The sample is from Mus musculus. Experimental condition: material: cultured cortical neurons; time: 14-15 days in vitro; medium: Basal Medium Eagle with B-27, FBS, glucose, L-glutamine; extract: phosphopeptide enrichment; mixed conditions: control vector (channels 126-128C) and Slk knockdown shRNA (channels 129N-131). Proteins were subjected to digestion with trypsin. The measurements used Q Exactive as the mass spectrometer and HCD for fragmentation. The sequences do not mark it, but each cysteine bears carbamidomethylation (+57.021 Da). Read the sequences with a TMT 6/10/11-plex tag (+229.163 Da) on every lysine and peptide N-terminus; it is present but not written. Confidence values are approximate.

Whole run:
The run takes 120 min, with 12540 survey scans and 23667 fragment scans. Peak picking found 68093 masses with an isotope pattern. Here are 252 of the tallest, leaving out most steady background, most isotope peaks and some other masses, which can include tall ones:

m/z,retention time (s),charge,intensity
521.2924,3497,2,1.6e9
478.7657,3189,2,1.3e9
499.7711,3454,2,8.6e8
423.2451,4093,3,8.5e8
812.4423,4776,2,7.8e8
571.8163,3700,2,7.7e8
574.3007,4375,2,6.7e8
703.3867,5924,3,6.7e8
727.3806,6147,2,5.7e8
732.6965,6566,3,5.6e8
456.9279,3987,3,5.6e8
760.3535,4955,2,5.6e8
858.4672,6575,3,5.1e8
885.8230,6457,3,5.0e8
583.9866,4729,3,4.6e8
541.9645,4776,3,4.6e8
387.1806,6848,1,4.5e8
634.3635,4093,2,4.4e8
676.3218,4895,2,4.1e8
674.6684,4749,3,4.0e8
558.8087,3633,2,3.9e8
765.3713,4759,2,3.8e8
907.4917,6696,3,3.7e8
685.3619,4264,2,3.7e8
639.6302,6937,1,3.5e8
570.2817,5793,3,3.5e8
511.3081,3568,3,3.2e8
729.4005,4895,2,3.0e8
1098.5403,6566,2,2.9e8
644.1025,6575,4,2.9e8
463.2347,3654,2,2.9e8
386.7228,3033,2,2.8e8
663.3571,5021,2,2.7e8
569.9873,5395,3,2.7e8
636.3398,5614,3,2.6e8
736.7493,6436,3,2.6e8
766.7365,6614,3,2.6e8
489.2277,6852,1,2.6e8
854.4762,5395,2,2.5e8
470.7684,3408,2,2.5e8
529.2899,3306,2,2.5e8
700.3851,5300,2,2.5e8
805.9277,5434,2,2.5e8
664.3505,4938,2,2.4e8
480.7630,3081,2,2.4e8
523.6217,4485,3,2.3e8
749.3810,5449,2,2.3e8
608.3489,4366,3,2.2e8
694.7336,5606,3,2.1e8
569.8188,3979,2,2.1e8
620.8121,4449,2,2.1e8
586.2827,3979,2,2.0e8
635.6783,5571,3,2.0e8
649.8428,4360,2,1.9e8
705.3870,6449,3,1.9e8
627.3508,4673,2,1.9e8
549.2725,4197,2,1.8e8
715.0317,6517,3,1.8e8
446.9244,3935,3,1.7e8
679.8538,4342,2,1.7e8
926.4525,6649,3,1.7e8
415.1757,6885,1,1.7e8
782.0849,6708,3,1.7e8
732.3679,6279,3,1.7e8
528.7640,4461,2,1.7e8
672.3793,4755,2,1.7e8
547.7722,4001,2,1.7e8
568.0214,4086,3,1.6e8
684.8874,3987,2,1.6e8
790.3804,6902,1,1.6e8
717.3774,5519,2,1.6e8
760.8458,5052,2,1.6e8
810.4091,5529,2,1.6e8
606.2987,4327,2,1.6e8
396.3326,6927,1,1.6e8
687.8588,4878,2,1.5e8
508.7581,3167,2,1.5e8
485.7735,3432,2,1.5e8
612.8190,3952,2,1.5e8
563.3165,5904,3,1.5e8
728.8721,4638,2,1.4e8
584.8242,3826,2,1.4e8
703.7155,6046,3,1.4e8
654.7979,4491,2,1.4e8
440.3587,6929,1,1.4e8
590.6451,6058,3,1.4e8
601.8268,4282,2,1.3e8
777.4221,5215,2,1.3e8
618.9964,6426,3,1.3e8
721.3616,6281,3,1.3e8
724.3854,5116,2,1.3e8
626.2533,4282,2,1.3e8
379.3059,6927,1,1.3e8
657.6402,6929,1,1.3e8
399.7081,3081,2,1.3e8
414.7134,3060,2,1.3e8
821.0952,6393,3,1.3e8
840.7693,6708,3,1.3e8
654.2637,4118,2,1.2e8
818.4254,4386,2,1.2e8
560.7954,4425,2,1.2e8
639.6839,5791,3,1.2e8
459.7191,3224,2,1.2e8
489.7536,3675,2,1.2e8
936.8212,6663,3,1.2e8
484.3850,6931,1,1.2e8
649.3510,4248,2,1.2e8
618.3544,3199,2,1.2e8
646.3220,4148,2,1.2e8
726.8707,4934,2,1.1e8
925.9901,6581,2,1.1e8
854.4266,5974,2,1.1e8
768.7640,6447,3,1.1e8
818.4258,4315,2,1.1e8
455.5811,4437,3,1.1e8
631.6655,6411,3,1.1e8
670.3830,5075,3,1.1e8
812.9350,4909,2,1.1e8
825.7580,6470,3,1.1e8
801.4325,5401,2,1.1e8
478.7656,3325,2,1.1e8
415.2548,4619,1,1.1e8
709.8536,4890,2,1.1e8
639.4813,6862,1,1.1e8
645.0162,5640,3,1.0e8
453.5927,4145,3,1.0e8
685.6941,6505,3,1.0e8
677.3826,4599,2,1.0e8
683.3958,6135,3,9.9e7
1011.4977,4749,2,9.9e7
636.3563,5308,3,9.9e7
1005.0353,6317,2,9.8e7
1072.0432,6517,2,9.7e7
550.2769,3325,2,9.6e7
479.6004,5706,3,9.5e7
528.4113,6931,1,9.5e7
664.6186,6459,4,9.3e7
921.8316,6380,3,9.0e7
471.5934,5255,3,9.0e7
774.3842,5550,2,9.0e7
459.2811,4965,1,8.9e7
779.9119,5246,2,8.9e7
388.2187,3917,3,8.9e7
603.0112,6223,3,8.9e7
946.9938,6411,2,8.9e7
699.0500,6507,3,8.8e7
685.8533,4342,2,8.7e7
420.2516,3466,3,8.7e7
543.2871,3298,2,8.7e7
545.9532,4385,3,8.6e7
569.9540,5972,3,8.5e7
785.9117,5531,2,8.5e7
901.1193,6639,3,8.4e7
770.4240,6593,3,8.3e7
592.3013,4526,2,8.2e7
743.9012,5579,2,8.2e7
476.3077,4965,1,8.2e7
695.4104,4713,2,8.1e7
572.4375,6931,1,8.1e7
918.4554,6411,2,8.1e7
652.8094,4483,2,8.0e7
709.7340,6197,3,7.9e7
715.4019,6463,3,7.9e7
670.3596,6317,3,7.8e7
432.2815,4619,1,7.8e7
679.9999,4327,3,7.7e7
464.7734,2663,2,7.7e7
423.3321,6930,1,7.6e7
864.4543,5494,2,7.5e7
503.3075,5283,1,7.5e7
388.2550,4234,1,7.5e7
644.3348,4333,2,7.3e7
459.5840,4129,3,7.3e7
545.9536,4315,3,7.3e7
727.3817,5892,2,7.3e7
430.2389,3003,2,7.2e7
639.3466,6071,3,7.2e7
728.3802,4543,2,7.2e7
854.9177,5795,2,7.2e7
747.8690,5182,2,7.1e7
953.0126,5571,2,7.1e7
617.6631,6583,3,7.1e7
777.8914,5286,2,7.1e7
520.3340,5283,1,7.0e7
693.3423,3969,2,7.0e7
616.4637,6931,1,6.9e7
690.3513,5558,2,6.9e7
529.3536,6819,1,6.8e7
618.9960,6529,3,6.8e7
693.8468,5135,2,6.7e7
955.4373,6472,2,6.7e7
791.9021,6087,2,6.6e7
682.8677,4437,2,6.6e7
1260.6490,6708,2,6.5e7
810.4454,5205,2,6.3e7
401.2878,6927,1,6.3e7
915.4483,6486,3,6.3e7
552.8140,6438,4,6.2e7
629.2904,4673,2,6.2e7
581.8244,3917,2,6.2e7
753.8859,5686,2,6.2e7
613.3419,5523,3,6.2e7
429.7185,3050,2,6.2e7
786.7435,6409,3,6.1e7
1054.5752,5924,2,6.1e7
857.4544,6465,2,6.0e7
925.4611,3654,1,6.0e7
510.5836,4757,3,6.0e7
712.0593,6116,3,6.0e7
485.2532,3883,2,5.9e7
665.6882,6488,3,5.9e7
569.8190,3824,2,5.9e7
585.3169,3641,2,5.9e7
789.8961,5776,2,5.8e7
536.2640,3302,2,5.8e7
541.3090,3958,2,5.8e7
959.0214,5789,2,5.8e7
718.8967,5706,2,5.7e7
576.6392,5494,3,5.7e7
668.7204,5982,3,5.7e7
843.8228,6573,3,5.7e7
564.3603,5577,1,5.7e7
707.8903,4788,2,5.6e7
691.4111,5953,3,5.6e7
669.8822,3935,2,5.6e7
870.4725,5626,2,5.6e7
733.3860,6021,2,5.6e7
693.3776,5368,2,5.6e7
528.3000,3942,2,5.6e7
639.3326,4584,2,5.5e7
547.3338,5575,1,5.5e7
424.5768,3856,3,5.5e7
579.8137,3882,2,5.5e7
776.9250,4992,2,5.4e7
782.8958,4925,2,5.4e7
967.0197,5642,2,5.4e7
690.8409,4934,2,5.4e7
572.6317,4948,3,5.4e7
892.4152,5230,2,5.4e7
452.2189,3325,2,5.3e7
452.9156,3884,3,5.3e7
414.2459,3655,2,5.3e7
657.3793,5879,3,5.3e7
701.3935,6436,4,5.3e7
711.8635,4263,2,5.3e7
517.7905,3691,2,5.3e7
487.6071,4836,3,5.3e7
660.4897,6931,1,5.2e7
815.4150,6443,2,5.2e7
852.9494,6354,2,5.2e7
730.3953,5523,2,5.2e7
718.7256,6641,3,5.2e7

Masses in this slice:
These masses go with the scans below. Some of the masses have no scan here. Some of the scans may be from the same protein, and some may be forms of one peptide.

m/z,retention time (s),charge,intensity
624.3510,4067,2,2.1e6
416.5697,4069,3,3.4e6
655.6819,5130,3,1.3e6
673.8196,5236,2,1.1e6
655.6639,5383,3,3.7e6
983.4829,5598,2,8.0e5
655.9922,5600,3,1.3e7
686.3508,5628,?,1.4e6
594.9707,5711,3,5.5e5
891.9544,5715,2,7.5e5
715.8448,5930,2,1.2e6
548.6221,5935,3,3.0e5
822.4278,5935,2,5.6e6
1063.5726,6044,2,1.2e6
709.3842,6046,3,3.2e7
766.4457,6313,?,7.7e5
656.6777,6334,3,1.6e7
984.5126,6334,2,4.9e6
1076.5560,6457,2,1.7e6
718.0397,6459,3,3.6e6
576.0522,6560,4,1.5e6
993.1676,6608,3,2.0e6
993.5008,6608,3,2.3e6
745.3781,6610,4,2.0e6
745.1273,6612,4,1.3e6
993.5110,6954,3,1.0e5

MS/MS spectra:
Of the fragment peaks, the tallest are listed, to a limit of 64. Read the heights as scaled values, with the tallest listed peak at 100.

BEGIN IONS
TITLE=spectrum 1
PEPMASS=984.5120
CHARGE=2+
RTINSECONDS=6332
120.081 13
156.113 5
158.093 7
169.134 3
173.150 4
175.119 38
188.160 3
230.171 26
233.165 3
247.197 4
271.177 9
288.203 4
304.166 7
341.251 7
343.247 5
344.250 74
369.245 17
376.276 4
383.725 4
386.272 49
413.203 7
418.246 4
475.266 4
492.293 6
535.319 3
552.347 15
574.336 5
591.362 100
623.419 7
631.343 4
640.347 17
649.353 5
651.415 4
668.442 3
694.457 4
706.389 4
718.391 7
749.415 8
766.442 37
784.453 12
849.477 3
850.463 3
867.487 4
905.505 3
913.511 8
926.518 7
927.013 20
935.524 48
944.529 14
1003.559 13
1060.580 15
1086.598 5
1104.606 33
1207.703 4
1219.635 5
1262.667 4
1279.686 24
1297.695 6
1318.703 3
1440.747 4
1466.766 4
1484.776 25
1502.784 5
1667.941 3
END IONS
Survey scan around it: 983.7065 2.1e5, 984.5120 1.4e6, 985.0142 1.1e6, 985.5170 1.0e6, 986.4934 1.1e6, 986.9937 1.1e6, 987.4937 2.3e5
Peptide matches:
* RPS(ph)VDTPVTDVGFLR	very high, 99%
Source protein: Brain-enriched guanylate kinase-associated protein (Begain, Q68EF6)
Fragment matches: 175.119 [y(1)], 288.203 [y(2)], 492.293 [y(4)], 591.362 [y(5)], 706.389 [y(6)], 1003.559 [y(9)], 1104.606 [y(10)], 1219.635 [y(11)], 1318.703 [y(12)], 386.272 [b(1)], 158.093 [y(1)-NH3], 271.177 [y(2)-NH3], 418.246 [y(3)-NH3], 475.266 [y(4)-NH3], 574.336 [y(5)-NH3], 1086.598 [y(10)-H2O], 1484.776 [y(14)-H3PO4], 552.347 [b(3)-H3PO4], 651.415 [b(4)-H3PO4], 766.442 [b(5)-H3PO4], 867.487 [b(6)-H3PO4], 1279.686 [b(10)-H3PO4], 640.347 [b(10)-H3PO4++], 718.391 [b(12)-H3PO4++], 935.524 [prec-H3PO4++], 304.166 [VGF internal], 413.203 [VDTP internal], 120.081 [F immonium], 230.171 [intact tag]

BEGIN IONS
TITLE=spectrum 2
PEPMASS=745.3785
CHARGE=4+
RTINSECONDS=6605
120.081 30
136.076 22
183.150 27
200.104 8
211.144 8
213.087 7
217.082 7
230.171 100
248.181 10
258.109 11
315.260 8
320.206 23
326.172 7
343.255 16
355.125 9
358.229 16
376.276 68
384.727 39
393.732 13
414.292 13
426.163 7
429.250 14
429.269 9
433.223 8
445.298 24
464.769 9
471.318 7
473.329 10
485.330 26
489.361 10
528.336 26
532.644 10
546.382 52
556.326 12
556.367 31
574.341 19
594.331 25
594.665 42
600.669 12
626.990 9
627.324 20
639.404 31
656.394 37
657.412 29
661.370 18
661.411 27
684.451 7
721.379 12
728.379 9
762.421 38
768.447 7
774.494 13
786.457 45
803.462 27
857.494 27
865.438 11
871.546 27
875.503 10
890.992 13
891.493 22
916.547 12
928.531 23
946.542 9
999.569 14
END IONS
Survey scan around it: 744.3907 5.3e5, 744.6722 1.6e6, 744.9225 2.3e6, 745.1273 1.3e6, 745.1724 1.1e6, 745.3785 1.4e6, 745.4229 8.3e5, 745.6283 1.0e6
Peptide matches:
* IAAATEAAAQENASEYLAITSES(ph)K at M+1	high, 95%
Source protein: Sodium channel regulatory subunit beta-1 (Scn1b, P97952)
Fragment matches: 376.276 [y(1)], 343.255 [b(1)], 414.292 [b(2)], 485.330 [b(3)], 556.367 [b(4)], 657.412 [b(5)], 786.457 [b(6)], 857.494 [b(7)], 928.531 [b(8)], 999.569 [b(9)], 445.298 [y(2)-H3PO4], 574.341 [y(3)-H3PO4], 661.370 [y(4)-H3PO4], 762.421 [y(5)-H3PO4], 875.503 [y(6)-H3PO4], 946.542 [y(7)-H3PO4], 639.404 [b(5)-H2O], 768.447 [b(6)-H2O], 315.260 [a(1)], 136.076 [Y immonium], 230.171 [intact tag]

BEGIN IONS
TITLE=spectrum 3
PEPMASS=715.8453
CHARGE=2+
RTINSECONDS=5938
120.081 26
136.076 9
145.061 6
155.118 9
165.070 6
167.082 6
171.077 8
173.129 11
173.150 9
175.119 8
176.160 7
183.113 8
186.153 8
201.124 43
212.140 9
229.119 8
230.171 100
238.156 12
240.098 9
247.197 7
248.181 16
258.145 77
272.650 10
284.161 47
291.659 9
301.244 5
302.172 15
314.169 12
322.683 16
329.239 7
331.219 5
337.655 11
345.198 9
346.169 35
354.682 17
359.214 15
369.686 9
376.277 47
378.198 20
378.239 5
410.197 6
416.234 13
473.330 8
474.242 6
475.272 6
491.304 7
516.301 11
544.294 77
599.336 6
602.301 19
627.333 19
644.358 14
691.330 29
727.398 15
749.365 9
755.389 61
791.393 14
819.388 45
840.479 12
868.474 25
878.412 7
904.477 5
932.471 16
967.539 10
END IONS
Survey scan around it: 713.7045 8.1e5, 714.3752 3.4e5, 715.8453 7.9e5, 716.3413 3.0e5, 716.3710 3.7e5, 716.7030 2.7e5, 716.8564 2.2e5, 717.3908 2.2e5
Peptide matches:
* EGQM(ox)QLVTS(ph)L	high, 95%
Source protein: Adhesion G protein-coupled receptor L2 (Adgrl2, Q8JZZ7)
Fragment matches: 359.214 [b(1)], 416.234 [b(2)], 544.294 [b(3)], 691.330 [b(4)], 819.388 [b(5)], 932.471 [b(6)], 201.124 [y(2)-H3PO4], 302.172 [y(3)-H3PO4], 627.333 [b(4)-CH4SO], 755.389 [b(5)-CH4SO], 868.474 [b(6)-CH4SO], 967.539 [b(7)-CH4SO], 331.219 [a(1)], 516.301 [a(3)], 791.393 [a(5)], 904.477 [a(6)], 230.171 [intact tag]

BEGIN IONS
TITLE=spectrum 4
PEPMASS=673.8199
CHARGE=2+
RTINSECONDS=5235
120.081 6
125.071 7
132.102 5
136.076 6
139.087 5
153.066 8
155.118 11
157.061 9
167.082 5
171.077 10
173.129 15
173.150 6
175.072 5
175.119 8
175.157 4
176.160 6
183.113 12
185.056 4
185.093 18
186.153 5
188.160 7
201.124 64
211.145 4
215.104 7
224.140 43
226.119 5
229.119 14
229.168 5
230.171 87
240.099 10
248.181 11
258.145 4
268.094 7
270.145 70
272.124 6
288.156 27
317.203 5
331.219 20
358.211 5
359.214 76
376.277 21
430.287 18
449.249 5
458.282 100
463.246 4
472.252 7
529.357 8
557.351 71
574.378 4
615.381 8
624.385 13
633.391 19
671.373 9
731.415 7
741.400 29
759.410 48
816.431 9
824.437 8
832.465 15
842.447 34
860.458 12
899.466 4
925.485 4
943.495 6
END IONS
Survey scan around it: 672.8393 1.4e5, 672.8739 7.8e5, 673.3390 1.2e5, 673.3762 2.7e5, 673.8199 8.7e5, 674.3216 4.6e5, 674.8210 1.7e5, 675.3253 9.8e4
Peptide matches:
* EVVDSTTSS(ph)L	low, 40%
* EVVDSTTS(ph)SL	very low, 30%
* EVVDSTT(ph)SSL	very low, 25%
The peaks do not settle the modification site.
Source protein: Metabotropic glutamate receptor 2 (Grm2, Q14BI2)
Fragment matches (best match): 132.102 [y(1)], 359.214 [b(1)], 458.282 [b(2)], 557.351 [b(3)], 759.410 [b(5)], 860.458 [b(6)], 201.124 [y(2)-H3PO4], 288.156 [y(3)-H3PO4], 741.400 [b(5)-H2O], 842.447 [b(6)-H2O], 943.495 [b(7)-H2O], 331.219 [a(1)], 430.287 [a(2)], 529.357 [a(3)], 731.415 [a(5)], 832.465 [a(6)], 215.104 [VD internal], 230.171 [intact tag]

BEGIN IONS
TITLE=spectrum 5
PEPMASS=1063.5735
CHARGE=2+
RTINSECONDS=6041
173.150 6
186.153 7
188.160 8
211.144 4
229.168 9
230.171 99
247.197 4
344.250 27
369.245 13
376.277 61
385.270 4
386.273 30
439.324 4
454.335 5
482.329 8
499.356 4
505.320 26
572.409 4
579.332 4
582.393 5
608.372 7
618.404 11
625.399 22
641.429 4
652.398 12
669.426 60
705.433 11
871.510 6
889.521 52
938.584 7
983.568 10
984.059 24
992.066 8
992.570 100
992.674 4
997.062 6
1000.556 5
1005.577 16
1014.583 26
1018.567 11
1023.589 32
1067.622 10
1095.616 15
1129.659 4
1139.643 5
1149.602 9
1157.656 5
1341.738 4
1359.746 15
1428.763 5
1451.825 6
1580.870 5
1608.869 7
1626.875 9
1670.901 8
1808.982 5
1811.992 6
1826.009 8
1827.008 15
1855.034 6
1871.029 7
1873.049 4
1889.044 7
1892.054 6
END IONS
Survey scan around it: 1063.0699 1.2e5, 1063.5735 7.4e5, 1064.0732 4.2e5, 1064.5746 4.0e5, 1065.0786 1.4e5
Peptide matches:
* RITS(ph)PLMEPSSIEK	very high, 98%
Source protein: Proteasome subunit alpha type-5 (Psma5, Q9Z2U1)
Fragment matches: 376.277 [y(1)], 505.320 [y(2)], 618.404 [y(3)], 705.433 [y(4)], 889.521 [y(6)], 1018.567 [y(7)], 1149.602 [y(8)], 1359.746 [y(10)], 386.273 [b(1)], 499.356 [b(2)], 871.510 [y(6)-H2O], 1000.556 [y(7)-H2O], 1341.738 [y(10)-H2O], 1428.763 [y(11)-H3PO4], 482.329 [b(2)-NH3], 582.393 [b(3)-H2O], 669.426 [b(4)-H3PO4], 1139.643 [b(8)-H3PO4], 572.409 [a(3)], 1014.583 [prec-H3PO4++], 230.171 [intact tag]

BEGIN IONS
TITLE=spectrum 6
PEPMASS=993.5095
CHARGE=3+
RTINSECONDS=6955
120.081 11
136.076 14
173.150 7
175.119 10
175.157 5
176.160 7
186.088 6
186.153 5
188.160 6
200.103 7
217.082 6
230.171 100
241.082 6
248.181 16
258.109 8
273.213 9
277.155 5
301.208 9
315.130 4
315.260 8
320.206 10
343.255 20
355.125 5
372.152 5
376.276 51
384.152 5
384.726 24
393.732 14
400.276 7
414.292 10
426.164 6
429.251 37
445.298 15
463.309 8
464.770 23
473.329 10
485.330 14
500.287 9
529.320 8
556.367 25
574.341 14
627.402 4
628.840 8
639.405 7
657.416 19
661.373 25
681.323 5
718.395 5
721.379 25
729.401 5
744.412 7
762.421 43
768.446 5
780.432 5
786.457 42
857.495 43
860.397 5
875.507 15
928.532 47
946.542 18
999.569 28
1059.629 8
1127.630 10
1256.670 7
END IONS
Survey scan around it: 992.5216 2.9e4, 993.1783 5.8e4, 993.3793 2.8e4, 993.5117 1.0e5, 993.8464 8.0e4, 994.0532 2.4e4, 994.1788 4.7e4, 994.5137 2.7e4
Peptide matches:
* IAAATEAAAQENASEYLAITSES(ph)K at M+1	low, 60%
* IAAATEAAAQENASEYLAITS(ph)ESK at M+1	very low, 25%
The peaks do not settle the modification site.
Source protein: Sodium channel regulatory subunit beta-1 (Scn1b, P97952)
Fragment matches (best match): 376.276 [y(1)], 860.397 [y(5)], 343.255 [b(1)], 414.292 [b(2)], 485.330 [b(3)], 556.367 [b(4)], 657.416 [b(5)], 786.457 [b(6)], 857.495 [b(7)], 928.532 [b(8)], 999.569 [b(9)], 1127.630 [b(10)], 1256.670 [b(11)], 445.298 [y(2)-H3PO4], 574.341 [y(3)-H3PO4], 661.373 [y(4)-H3PO4], 762.421 [y(5)-H3PO4], 875.507 [y(6)-H3PO4], 946.542 [y(7)-H3PO4], 1059.629 [y(8)-H3PO4], 639.405 [b(5)-H2O], 768.446 [b(6)-H2O], 315.260 [a(1)], 186.088 [NA internal], 200.103 [AQ internal], 217.082 [SE internal], 258.109 [QE internal], 277.155 [YL internal], 315.130 [ENA internal], 372.152 [QEN internal], 136.076 [Y immonium], 230.171 [intact tag]

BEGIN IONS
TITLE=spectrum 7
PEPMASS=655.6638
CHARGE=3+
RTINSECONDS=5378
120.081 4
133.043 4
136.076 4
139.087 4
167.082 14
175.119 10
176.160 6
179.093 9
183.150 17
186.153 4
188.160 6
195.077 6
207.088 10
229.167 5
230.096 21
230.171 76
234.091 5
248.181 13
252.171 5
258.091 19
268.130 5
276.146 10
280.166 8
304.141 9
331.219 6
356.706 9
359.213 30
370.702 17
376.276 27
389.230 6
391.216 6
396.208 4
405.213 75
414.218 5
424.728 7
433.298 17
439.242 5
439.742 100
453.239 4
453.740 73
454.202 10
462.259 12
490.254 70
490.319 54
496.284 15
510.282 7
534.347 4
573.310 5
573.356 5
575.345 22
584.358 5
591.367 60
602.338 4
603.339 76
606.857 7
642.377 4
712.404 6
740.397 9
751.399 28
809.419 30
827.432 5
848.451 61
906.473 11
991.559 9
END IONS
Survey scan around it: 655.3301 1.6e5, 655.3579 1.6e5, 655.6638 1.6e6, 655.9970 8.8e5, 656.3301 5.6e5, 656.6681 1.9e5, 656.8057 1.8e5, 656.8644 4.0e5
Peptide matches:
* EMLHS(ph)PLPCTGGK	very high, 99%
Source protein: NAD(+) hydrolase SARM1 (Sarm1, Q6PDS3)
Fragment matches: 376.276 [y(1)], 433.298 [y(2)], 490.319 [y(3)], 591.367 [y(4)], 751.399 [y(5)], 848.451 [y(6)], 424.728 [y(6)++], 359.213 [b(1)], 490.254 [b(2)], 603.339 [b(3)], 740.397 [b(4)], 370.702 [b(4)++], 454.202 [b(5)++], 573.356 [y(4)-H2O], 809.419 [b(5)-H3PO4], 405.213 [b(5)-H3PO4++], 906.473 [b(6)-H3PO4], 453.740 [b(6)-H3PO4++], 510.282 [b(7)-H3PO4++], 331.219 [a(1)], 462.259 [a(2)], 575.345 [a(3)], 712.404 [a(4)], 230.096 [PC-CO internal], 258.091 [PC internal], 133.043 [C(cam) immonium], 230.171 [intact tag]

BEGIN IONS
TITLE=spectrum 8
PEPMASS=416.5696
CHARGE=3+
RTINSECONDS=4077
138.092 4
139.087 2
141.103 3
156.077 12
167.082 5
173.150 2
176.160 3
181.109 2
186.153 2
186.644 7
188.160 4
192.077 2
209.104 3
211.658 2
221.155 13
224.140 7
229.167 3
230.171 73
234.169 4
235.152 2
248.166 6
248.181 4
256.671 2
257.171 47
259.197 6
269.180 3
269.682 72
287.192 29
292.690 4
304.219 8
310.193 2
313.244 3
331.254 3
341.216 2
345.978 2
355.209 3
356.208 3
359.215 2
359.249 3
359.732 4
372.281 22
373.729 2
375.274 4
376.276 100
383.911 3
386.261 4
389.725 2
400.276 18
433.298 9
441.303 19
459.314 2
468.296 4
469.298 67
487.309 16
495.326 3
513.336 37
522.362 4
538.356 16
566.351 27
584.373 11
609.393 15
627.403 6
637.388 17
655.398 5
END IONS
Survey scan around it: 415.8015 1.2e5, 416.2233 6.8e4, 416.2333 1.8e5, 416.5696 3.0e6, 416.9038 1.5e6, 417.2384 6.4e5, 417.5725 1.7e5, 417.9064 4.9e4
Peptide matches:
* GIS(ph)PAHK	very high, 99%
Source protein: Oxysterol-binding protein-related protein 6 (Osbpl6, Q8BXR9)
Fragment matches: 376.276 [y(1)], 513.336 [y(2)], 257.171 [y(2)++], 584.373 [y(3)], 292.690 [y(3)++], 341.216 [y(4)++], 287.192 [b(1)], 400.276 [b(2)], 359.249 [y(1)-NH3], 495.326 [y(2)-H2O], 469.298 [b(3)-H3PO4], 566.351 [b(4)-H3PO4], 637.388 [b(5)-H3PO4], 259.197 [a(1)], 372.281 [a(2)], 383.911 [prec-H3PO4+++], 181.109 [AH-CO internal], 209.104 [AH internal], 230.171 [intact tag]

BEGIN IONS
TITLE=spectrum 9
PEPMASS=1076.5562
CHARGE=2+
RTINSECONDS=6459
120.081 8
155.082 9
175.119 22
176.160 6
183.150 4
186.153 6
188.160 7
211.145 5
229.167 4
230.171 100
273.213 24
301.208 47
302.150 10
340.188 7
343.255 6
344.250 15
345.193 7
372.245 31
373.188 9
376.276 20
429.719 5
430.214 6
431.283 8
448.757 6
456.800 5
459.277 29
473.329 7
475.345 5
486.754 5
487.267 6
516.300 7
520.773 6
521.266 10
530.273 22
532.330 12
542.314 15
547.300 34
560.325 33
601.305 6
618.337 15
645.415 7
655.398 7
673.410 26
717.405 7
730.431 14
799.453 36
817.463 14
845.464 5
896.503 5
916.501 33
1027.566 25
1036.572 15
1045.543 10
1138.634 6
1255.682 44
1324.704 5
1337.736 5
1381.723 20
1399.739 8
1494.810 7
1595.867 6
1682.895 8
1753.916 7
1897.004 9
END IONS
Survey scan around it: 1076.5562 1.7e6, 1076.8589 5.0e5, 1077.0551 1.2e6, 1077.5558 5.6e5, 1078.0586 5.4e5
Peptide matches:
* AASTLGS(ph)PLEAQVAPGFAR	very high, 99%
Source protein: Brain-enriched guanylate kinase-associated protein (Begain, Q68EF6)
Fragment matches: 175.119 [y(1)], 547.300 [y(5)], 618.337 [y(6)], 717.405 [y(7)], 845.464 [y(8)], 916.501 [y(9)], 1045.543 [y(10)], 1255.682 [y(12)], 301.208 [b(1)], 372.245 [b(2)], 459.277 [b(3)], 560.325 [b(4)], 673.410 [b(5)], 730.431 [b(6)], 530.273 [y(5)-NH3], 601.305 [y(6)-NH3], 1324.704 [y(13)-H3PO4], 1381.723 [y(14)-H3PO4], 1494.810 [y(15)-H3PO4], 1595.867 [y(16)-H3PO4], 1682.895 [y(17)-H3PO4], 1753.916 [y(18)-H3PO4], 542.314 [b(4)-H2O], 655.398 [b(5)-H2O], 799.453 [b(7)-H3PO4], 896.503 [b(8)-H3PO4], 1138.634 [b(10)-H3PO4], 1337.736 [b(12)-H3PO4], 273.213 [a(1)], 344.250 [a(2)], 431.283 [a(3)], 532.330 [a(4)], 645.415 [a(5)], 1027.566 [prec-H3PO4++], 155.082 [PG internal], 183.150 [PL-CO internal], 211.145 [PL internal], 302.150 [PGF internal], 340.188 [PLE internal], 373.188 [APGF internal], 120.081 [F immonium], 230.171 [intact tag]

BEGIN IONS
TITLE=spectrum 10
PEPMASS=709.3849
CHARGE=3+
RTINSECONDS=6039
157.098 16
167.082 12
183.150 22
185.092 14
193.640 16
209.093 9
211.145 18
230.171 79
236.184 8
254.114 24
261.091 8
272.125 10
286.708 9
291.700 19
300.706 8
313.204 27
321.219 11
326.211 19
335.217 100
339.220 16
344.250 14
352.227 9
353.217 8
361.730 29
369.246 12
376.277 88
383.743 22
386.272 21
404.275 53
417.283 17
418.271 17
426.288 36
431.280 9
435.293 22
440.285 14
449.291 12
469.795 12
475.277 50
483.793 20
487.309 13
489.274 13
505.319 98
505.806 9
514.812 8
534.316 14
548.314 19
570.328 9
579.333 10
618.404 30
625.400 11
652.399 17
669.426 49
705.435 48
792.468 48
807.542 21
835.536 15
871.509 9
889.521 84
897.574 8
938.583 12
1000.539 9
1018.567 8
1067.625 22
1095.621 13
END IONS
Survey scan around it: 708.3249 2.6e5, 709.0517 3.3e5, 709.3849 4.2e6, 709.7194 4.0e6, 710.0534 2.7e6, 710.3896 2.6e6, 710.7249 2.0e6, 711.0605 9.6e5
Same neutral mass as scan 5, at another charge and at about the same time. Recurring here: that scan's b(1), y(1), y(2), y(3), y(4), y(6) and y(7).
Peptide matches:
* RITS(ph)PLMEPSSIEK	high, 85%
* RIT(ph)SPLMEPSSIEK	very low, 10%
The peaks do not settle the modification site.
Source protein: Proteasome subunit alpha type-5 (Psma5, Q9Z2U1)
Fragment matches (best match): 376.277 [y(1)], 505.319 [y(2)], 618.404 [y(3)], 705.435 [y(4)], 792.468 [y(5)], 889.521 [y(6)], 1018.567 [y(7)], 386.272 [b(1)], 193.640 [b(1)++], 300.706 [b(3)++], 489.274 [b(6)++], 487.309 [y(2)-H2O], 871.509 [y(6)-H2O], 291.700 [b(3)-H2O++], 669.426 [b(4)-H3PO4], 335.217 [b(4)-H3PO4++], 383.743 [b(5)-H3PO4++], 440.285 [b(6)-H3PO4++], 505.806 [b(7)-H3PO4++], 570.328 [b(8)-H3PO4++], 157.098 [PS-CO internal], 167.082 [PS-H2O internal], 183.150 [PL-CO internal], 185.092 [PS internal], 211.145 [PL internal], 254.114 [PSS-H2O internal], 261.091 [ME internal], 272.125 [PSS internal], 230.171 [intact tag]

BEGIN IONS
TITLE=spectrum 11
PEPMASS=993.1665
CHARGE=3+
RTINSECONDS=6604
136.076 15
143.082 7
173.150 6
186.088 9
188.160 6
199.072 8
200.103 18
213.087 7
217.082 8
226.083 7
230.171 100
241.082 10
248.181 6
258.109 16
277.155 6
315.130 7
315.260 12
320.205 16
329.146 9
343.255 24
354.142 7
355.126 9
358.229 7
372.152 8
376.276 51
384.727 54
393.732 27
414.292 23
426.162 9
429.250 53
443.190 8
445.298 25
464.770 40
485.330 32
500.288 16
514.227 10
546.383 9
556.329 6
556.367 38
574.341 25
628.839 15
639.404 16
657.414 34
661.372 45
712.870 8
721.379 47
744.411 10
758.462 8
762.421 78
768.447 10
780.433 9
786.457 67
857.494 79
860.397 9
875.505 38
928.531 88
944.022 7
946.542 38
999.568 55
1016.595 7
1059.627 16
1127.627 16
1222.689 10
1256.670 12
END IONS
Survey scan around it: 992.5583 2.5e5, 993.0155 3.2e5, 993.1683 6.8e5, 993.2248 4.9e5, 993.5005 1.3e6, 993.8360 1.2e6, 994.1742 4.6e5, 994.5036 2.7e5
Peptide matches:
* IAAATEAAAQENASEYLAITSES(ph)K	high, 95%
Source protein: Sodium channel regulatory subunit beta-1 (Scn1b, P97952)
Fragment matches: 376.276 [y(1)], 860.397 [y(5)], 343.255 [b(1)], 414.292 [b(2)], 485.330 [b(3)], 556.367 [b(4)], 657.414 [b(5)], 786.457 [b(6)], 857.494 [b(7)], 928.531 [b(8)], 999.568 [b(9)], 1127.627 [b(10)], 1256.670 [b(11)], 445.298 [y(2)-H3PO4], 574.341 [y(3)-H3PO4], 661.372 [y(4)-H3PO4], 762.421 [y(5)-H3PO4], 875.505 [y(6)-H3PO4], 946.542 [y(7)-H3PO4], 1059.627 [y(8)-H3PO4], 1222.689 [y(9)-H3PO4], 639.404 [b(5)-H2O], 768.447 [b(6)-H2O], 315.260 [a(1)], 758.462 [a(6)], 143.082 [AA internal], 186.088 [NA internal], 199.072 [SE-H2O internal], 200.103 [AQ internal], 217.082 [SE internal], 258.109 [QE internal], 277.155 [YL internal], 315.130 [ENA internal], 329.146 [AQE internal], 354.142 [QEN-H2O internal], 372.152 [QEN internal], 443.190 [AQEN internal], 136.076 [Y immonium], 230.171 [intact tag]

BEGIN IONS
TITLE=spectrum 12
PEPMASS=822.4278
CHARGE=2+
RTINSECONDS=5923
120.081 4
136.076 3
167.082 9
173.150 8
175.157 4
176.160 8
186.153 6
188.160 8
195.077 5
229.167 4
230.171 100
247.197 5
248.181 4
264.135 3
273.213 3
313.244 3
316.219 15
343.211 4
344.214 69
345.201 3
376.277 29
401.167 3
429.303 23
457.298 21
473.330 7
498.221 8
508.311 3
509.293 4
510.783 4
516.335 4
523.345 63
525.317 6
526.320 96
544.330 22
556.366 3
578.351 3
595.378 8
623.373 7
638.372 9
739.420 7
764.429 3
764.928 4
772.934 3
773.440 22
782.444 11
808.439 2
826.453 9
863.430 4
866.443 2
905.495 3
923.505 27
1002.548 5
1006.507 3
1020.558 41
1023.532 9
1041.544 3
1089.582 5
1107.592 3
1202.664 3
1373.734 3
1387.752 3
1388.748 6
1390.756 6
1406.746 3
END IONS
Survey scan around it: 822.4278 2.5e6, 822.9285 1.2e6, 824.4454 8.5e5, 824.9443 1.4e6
Peptide matches:
* NLS(ph)PPSTDFK	very high, 99%
Source protein: Isoform 2 of RING finger protein 214 (Rnf214, Q8BFU3-2)
Fragment matches: 376.277 [y(1)], 523.345 [y(2)], 638.372 [y(3)], 739.420 [y(4)], 826.453 [y(5)], 923.505 [y(6)], 1020.558 [y(7)], 510.783 [y(7)++], 344.214 [b(1)], 457.298 [b(2)], 808.439 [y(5)-H2O], 905.495 [y(6)-H2O], 1002.548 [y(7)-H2O], 1089.582 [y(8)-H3PO4], 1202.664 [y(9)-H3PO4], 526.320 [b(3)-H3PO4], 623.373 [b(4)-H3PO4], 1023.532 [b(8)-H3PO4], 316.219 [a(1)], 429.303 [a(2)], 773.440 [prec-H3PO4++], 401.167 [PSTD internal], 498.221 [PPSTD internal], 120.081 [F immonium], 230.171 [intact tag]

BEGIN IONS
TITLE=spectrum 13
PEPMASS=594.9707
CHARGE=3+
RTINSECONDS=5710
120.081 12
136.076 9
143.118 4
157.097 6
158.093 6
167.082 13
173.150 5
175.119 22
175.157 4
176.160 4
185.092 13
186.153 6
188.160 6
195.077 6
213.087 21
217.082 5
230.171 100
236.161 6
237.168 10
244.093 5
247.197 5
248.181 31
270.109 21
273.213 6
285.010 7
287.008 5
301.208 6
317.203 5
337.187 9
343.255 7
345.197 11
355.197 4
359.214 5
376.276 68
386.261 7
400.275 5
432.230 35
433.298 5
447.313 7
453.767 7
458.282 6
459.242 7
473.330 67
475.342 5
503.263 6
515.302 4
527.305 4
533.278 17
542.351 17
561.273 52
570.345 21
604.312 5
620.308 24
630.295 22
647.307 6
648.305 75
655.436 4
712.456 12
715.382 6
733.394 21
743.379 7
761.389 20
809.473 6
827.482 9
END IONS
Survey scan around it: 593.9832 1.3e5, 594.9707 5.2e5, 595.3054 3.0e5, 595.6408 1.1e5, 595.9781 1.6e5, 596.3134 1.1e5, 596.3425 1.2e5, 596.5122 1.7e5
Peptide matches:
* SDESLPDGLS(ph)PK	very high, 99%
Source protein: Isoform 2 of RING finger protein 214 (Rnf214, Q8BFU3-2) (or a close relative)
Fragment matches: 376.276 [y(1)], 473.330 [y(2)], 237.168 [y(2)++], 317.203 [b(1)], 432.230 [b(2)], 561.273 [b(3)], 648.305 [b(4)], 761.389 [b(5)], 542.351 [y(3)-H3PO4], 655.436 [y(4)-H3PO4], 712.456 [y(5)-H3PO4], 827.482 [y(6)-H3PO4], 630.295 [b(4)-H2O], 743.379 [b(5)-H2O], 533.278 [a(3)], 620.308 [a(4)], 733.394 [a(5)], 185.092 [PD-CO internal], 213.087 [PD internal], 217.082 [ES internal], 270.109 [PDG internal], 230.171 [intact tag]

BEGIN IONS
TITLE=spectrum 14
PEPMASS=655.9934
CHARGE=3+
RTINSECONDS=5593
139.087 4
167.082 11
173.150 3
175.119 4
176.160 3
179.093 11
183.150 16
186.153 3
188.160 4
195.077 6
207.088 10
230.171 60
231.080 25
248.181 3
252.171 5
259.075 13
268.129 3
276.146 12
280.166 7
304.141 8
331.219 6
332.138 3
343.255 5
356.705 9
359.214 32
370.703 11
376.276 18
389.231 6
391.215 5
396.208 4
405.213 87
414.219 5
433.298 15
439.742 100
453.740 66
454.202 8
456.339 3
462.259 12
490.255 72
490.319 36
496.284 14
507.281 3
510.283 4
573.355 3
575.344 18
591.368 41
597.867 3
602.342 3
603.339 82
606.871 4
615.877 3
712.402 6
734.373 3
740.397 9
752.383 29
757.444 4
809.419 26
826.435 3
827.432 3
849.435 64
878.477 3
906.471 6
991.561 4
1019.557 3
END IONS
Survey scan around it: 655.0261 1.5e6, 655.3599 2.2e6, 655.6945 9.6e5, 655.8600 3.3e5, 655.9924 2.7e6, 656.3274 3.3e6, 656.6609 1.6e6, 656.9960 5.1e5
Peptide matches:
* EMLHS(ph)PLPCTGGK at M+1	high, 90%
Source protein: NAD(+) hydrolase SARM1 (Sarm1, Q6PDS3)
Fragment matches: 376.276 [y(1)], 433.298 [y(2)], 490.319 [y(3)], 591.368 [y(4)], 359.214 [b(1)], 490.255 [b(2)], 603.339 [b(3)], 740.397 [b(4)], 370.703 [b(4)++], 454.202 [b(5)++], 573.355 [y(4)-H2O], 734.373 [y(5)-NH3], 809.419 [b(5)-H3PO4], 405.213 [b(5)-H3PO4++], 906.471 [b(6)-H3PO4], 453.740 [b(6)-H3PO4++], 1019.557 [b(7)-H3PO4], 510.283 [b(7)-H3PO4++], 331.219 [a(1)], 462.259 [a(2)], 575.344 [a(3)], 712.402 [a(4)], 230.171 [intact tag]

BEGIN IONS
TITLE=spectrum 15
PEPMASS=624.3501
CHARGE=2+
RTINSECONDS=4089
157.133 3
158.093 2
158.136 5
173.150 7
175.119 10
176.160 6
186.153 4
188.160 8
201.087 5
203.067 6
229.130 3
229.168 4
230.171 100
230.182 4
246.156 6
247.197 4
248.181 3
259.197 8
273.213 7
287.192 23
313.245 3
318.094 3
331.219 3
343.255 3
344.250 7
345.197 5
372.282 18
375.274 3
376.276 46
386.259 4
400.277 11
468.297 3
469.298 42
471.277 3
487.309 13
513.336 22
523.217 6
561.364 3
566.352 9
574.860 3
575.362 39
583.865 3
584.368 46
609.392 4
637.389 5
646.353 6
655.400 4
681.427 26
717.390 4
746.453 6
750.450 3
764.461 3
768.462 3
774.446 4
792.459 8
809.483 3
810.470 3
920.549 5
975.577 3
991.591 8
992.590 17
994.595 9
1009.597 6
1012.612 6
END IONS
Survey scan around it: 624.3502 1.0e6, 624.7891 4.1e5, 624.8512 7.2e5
Same neutral mass as scan 8, at another charge and at about the same time. Recurring here: that scan's b(1), b(2), y(1), y(2) and y(3).
Peptide matches:
* GIS(ph)PAHK	very high, 99%
Source protein: Oxysterol-binding protein-related protein 6 (Osbpl6, Q8BXR9)
Fragment matches: 376.276 [y(1)], 513.336 [y(2)], 584.368 [y(3)], 681.427 [y(4)], 287.192 [b(1)], 400.277 [b(2)], 750.450 [y(5)-H3PO4], 469.298 [b(3)-H3PO4], 566.352 [b(4)-H3PO4], 637.389 [b(5)-H3PO4], 774.446 [b(6)-H3PO4], 259.197 [a(1)], 372.282 [a(2)], 575.362 [prec-H3PO4++], 230.171 [intact tag]

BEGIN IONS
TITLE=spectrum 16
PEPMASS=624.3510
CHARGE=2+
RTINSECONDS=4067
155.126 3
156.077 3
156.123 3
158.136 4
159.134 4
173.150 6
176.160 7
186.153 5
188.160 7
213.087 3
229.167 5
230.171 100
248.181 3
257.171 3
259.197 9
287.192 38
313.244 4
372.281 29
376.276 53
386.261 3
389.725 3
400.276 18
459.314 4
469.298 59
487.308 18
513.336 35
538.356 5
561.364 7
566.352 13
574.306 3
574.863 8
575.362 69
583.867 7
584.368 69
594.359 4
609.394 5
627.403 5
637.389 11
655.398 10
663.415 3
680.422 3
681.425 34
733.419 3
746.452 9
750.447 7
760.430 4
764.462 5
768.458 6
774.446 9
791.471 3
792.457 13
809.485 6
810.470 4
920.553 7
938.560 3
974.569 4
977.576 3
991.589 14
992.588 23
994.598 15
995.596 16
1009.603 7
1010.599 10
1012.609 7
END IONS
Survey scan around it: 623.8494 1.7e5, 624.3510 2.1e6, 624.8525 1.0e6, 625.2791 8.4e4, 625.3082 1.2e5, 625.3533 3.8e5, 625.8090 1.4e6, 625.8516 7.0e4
The same neutral mass as scan 8, in a different charge state and at about the same time. The peaks in common include that scan's b(1), b(2), y(1), y(2) and y(3).
Peptide matches:
* GIS(ph)PAHK	very high, 99%
Source protein: Oxysterol-binding protein-related protein 6 (Osbpl6, Q8BXR9)
Fragment matches: 376.276 [y(1)], 513.336 [y(2)], 584.368 [y(3)], 681.425 [y(4)], 287.192 [b(1)], 400.276 [b(2)], 663.415 [y(4)-H2O], 750.447 [y(5)-H3PO4], 469.298 [b(3)-H3PO4], 566.352 [b(4)-H3PO4], 637.389 [b(5)-H3PO4], 774.446 [b(6)-H3PO4], 259.197 [a(1)], 372.281 [a(2)], 575.362 [prec-H3PO4++], 230.171 [intact tag]

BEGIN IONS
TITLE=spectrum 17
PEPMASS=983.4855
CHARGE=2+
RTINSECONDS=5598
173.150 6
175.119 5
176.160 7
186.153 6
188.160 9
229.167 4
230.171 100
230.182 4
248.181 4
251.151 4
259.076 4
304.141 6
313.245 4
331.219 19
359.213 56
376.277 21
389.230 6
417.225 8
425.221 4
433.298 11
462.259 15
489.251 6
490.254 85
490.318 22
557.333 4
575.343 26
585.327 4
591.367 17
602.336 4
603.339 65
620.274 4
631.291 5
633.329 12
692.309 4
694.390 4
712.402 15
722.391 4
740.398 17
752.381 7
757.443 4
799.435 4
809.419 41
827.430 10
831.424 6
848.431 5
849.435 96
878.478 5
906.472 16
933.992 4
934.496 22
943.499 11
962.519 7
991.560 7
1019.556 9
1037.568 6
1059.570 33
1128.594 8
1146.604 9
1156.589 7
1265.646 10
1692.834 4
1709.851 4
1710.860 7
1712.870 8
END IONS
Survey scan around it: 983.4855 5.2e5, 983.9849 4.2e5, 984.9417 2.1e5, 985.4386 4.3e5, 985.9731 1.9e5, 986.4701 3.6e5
Peptide matches:
* EMLHS(ph)PLPCTGGK at M+1	moderate, 80%
* EMLHSPLPCT(ph)GGK at M+1	very low, 10%
The peaks do not settle the modification site.
Source protein: NAD(+) hydrolase SARM1 (Sarm1, Q6PDS3)
Fragment matches (best match): 376.277 [y(1)], 433.298 [y(2)], 490.318 [y(3)], 591.367 [y(4)], 359.213 [b(1)], 490.254 [b(2)], 603.339 [b(3)], 740.398 [b(4)], 831.424 [y(6)-NH3], 585.327 [b(3)-H2O], 722.391 [b(4)-H2O], 809.419 [b(5)-H3PO4], 906.472 [b(6)-H3PO4], 1019.556 [b(7)-H3PO4], 331.219 [a(1)], 462.259 [a(2)], 575.343 [a(3)], 712.402 [a(4)], 251.151 [LH internal], 230.171 [intact tag]

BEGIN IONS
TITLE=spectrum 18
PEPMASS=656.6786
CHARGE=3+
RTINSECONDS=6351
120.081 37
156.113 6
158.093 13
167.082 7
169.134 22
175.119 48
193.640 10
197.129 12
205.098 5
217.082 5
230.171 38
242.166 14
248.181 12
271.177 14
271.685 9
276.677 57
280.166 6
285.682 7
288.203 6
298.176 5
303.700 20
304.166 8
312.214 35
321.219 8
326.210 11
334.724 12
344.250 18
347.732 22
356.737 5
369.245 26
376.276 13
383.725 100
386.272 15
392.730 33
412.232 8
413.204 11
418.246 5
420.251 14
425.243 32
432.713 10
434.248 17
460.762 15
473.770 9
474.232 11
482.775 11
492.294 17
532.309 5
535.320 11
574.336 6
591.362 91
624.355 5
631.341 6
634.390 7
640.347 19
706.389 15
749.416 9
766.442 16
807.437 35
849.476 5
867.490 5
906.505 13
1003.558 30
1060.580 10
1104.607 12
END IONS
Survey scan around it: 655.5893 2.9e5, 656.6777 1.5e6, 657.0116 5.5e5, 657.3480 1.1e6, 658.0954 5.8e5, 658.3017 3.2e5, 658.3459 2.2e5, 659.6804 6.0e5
The same neutral mass as scan 1, in a different charge state and at about the same time. Recurring here: that scan's b(1), y(1), y(2), y(4), y(5), y(6), y(9) and y(10).
Peptide matches:
* RPS(ph)VDTPVTDVGFLR	very high, 99%
Source protein: Brain-enriched guanylate kinase-associated protein (Begain, Q68EF6)
Fragment matches: 175.119 [y(1)], 288.203 [y(2)], 492.294 [y(4)], 591.362 [y(5)], 706.389 [y(6)], 807.437 [y(7)], 906.505 [y(8)], 1003.558 [y(9)], 1104.607 [y(10)], 386.272 [b(1)], 193.640 [b(1)++], 242.166 [b(2)++], 432.713 [b(5)++], 158.093 [y(1)-NH3], 271.177 [y(2)-NH3], 418.246 [y(3)-NH3], 574.336 [y(5)-NH3], 276.677 [b(3)-H3PO4++], 326.210 [b(4)-H3PO4++], 766.442 [b(5)-H3PO4], 383.725 [b(5)-H3PO4++], 867.490 [b(6)-H3PO4], 434.248 [b(6)-H3PO4++], 474.232 [b(6)-H2O++], 482.775 [b(7)-H3PO4++], 532.309 [b(8)-H3PO4++], 640.347 [b(10)-H3PO4++], 169.134 [PV-CO internal], 197.129 [PV internal], 205.098 [GF internal], 217.082 [DT internal], 280.166 [TPV-H2O internal], 298.176 [TPV internal], 304.166 [VGF internal], 413.204 [VDTP internal], 120.081 [F immonium], 230.171 [intact tag]

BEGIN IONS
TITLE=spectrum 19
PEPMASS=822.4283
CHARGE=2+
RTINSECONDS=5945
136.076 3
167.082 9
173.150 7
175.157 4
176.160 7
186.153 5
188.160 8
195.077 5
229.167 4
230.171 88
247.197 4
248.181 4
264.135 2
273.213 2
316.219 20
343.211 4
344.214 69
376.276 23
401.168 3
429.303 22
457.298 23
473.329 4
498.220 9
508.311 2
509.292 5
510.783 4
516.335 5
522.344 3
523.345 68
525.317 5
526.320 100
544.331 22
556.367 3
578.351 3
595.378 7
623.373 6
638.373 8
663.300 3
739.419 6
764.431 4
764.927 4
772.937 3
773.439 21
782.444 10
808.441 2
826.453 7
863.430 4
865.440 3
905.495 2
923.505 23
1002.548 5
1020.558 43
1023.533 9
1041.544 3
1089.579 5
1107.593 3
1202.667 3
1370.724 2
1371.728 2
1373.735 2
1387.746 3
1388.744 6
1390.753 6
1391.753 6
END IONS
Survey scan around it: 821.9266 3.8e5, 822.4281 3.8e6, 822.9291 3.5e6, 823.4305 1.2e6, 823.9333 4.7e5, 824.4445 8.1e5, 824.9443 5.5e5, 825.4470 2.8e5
Same precursor as scan 12 and at about the same time. Recurring here: that scan's y(1), y(2), y(3), y(4), y(5), y(6), y(7) and y(7)++.
Peptide matches:
* NLS(ph)PPSTDFK	very high, 99%
Source protein: Isoform 2 of RING finger protein 214 (Rnf214, Q8BFU3-2)
Fragment matches: 376.276 [y(1)], 523.345 [y(2)], 638.373 [y(3)], 739.419 [y(4)], 826.453 [y(5)], 923.505 [y(6)], 1020.558 [y(7)], 510.783 [y(7)++], 344.214 [b(1)], 457.298 [b(2)], 808.441 [y(5)-H2O], 905.495 [y(6)-H2O], 1002.548 [y(7)-H2O], 1089.579 [y(8)-H3PO4], 1202.667 [y(9)-H3PO4], 526.320 [b(3)-H3PO4], 623.373 [b(4)-H3PO4], 1023.533 [b(8)-H3PO4], 316.219 [a(1)], 429.303 [a(2)], 773.439 [prec-H3PO4++], 401.168 [PSTD internal], 498.220 [PPSTD internal], 230.171 [intact tag]

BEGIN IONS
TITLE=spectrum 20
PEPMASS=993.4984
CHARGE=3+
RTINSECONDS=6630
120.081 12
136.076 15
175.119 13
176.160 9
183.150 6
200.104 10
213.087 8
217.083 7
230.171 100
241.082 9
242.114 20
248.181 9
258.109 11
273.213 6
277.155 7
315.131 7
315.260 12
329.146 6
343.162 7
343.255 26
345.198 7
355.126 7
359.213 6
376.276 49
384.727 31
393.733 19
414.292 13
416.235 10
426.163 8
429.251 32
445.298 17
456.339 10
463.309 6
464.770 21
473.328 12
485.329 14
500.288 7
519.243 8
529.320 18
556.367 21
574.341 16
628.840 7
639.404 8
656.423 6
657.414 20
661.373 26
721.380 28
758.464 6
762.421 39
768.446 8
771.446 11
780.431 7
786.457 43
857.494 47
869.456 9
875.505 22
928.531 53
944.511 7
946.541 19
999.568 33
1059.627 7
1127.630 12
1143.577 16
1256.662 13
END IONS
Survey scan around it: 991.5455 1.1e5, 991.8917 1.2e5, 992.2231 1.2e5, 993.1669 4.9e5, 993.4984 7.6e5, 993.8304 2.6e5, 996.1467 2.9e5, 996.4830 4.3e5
Peptide matches:
* IAAATEAAAQENASEYLAITSES(ph)K at M+1	low, 55%
* IAAATEAAAQENASEYLAITS(ph)ESK at M+1	low, 40%
The peaks do not settle the modification site.
Source protein: Sodium channel regulatory subunit beta-1 (Scn1b, P97952)
Fragment matches (best match): 376.276 [y(1)], 343.255 [b(1)], 414.292 [b(2)], 485.329 [b(3)], 556.367 [b(4)], 657.414 [b(5)], 786.457 [b(6)], 857.494 [b(7)], 928.531 [b(8)], 999.568 [b(9)], 1127.630 [b(10)], 1256.662 [b(11)], 445.298 [y(2)-H3PO4], 574.341 [y(3)-H3PO4], 661.373 [y(4)-H3PO4], 762.421 [y(5)-H3PO4], 875.505 [y(6)-H3PO4], 946.541 [y(7)-H3PO4], 1059.627 [y(8)-H3PO4], 639.404 [b(5)-H2O], 768.446 [b(6)-H2O], 315.260 [a(1)], 758.464 [a(6)], 200.104 [AQ internal], 217.083 [SE internal], 258.109 [QE internal], 277.155 [YL internal], 315.131 [ENA internal], 329.146 [AQE internal], 343.162 [EAAA internal], 136.076 [Y immonium], 230.171 [intact tag]

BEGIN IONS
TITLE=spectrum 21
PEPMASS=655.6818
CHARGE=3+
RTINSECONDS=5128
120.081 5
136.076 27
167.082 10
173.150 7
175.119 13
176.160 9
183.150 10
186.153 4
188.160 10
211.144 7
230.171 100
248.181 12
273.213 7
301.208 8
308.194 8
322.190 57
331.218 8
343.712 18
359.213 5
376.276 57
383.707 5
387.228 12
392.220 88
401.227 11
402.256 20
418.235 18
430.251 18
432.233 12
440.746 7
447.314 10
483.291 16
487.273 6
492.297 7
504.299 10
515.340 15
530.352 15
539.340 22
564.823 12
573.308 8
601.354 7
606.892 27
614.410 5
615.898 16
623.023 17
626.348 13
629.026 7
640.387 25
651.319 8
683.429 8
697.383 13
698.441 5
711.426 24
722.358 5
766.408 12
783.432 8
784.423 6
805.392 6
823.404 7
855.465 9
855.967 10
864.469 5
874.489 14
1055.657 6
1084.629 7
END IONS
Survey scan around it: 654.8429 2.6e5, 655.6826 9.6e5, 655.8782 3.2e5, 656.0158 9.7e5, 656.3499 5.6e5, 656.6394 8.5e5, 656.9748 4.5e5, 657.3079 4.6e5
Peptide matches:
* AEGRAS(ph)PLYATYK	very high, 99%
Source protein: Brain-enriched guanylate kinase-associated protein (Begain, Q68EF6)
Fragment matches: 376.276 [y(1)], 539.340 [y(2)], 640.387 [y(3)], 711.426 [y(4)], 874.489 [y(5)], 1084.629 [y(7)], 301.208 [b(1)], 430.251 [b(2)], 487.273 [b(3)], 322.190 [b(4)++], 626.348 [b(4)-NH3], 697.383 [b(5)-NH3], 783.432 [b(6)-H3PO4], 392.220 [b(6)-H3PO4++], 440.746 [b(7)-H3PO4++], 273.213 [a(1)], 402.256 [a(2)], 623.023 [prec-H3PO4+++], 183.150 [PL-CO internal], 211.144 [PL internal], 136.076 [Y immonium], 230.171 [intact tag]

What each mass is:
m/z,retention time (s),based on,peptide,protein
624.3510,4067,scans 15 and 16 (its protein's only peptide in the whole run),GIS(ph)PAHK,Osbpl6 (rests on one peptide)
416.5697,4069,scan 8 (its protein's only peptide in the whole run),GIS(ph)PAHK,Osbpl6 (rests on one peptide)
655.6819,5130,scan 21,AEGRAS(ph)PLYATYK,Begain
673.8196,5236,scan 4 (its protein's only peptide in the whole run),EVVDSTTSS(ph)L (site uncertain),Grm2 (rests on one peptide)
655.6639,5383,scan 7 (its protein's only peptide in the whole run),EMLHS(ph)PLPCTGGK,Sarm1 (rests on one peptide)
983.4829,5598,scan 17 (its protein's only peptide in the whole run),EMLHS(ph)PLPCTGGK at M+1 (site uncertain),Sarm1 (rests on one peptide)
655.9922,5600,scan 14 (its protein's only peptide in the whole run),EMLHS(ph)PLPCTGGK at M+1,Sarm1 (rests on one peptide)
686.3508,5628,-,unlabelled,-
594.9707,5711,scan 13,SDESLPDGLS(ph)PK,Rnf214 (or a close relative)
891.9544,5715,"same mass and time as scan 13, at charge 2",SDESLPDGLS(ph)PK,Rnf214 (or a close relative)
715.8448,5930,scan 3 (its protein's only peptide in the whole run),EGQM(ox)QLVTS(ph)L,Adgrl2 (rests on one peptide)
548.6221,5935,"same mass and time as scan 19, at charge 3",NLS(ph)PPSTDFK,Rnf214
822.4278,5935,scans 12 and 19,NLS(ph)PPSTDFK,Rnf214
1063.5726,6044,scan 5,RITS(ph)PLMEPSSIEK,Psma5
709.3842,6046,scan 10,RITS(ph)PLMEPSSIEK (site uncertain),Psma5
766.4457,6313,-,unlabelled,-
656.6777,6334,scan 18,RPS(ph)VDTPVTDVGFLR,Begain
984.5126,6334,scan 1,RPS(ph)VDTPVTDVGFLR,Begain
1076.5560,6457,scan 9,AASTLGS(ph)PLEAQVAPGFAR,Begain
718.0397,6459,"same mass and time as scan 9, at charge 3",AASTLGS(ph)PLEAQVAPGFAR,Begain
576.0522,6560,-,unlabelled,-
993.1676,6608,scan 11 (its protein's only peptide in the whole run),IAAATEAAAQENASEYLAITSES(ph)K,Scn1b (rests on one peptide)
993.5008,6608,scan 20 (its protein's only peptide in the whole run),IAAATEAAAQENASEYLAITSES(ph)K at M+1 (site uncertain),Scn1b (rests on one peptide)
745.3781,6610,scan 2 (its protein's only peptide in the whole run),IAAATEAAAQENASEYLAITSES(ph)K at M+1,Scn1b (rests on one peptide)
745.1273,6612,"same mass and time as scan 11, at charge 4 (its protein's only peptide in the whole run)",IAAATEAAAQENASEYLAITSES(ph)K,Scn1b (rests on one peptide)
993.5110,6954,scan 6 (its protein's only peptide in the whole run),IAAATEAAAQENASEYLAITSES(ph)K at M+1 (site uncertain),Scn1b (rests on one peptide)

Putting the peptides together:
- Scans 1, 9, 18 and 21: 3 peptides of Brain-enriched guanylate kinase-associated protein (Begain, Q68EF6). These scans cover residues 244-258, 351-369 and 468-480 of its 600 residues.
- Scans 12, 13 and 19: 2 peptides of Isoform 2 of RING finger protein 214 (Rnf214, Q8BFU3-2). These scans cover residues 27-38 and 46-55 of its 548 residues. 1 of the peptides could also come from a close relative.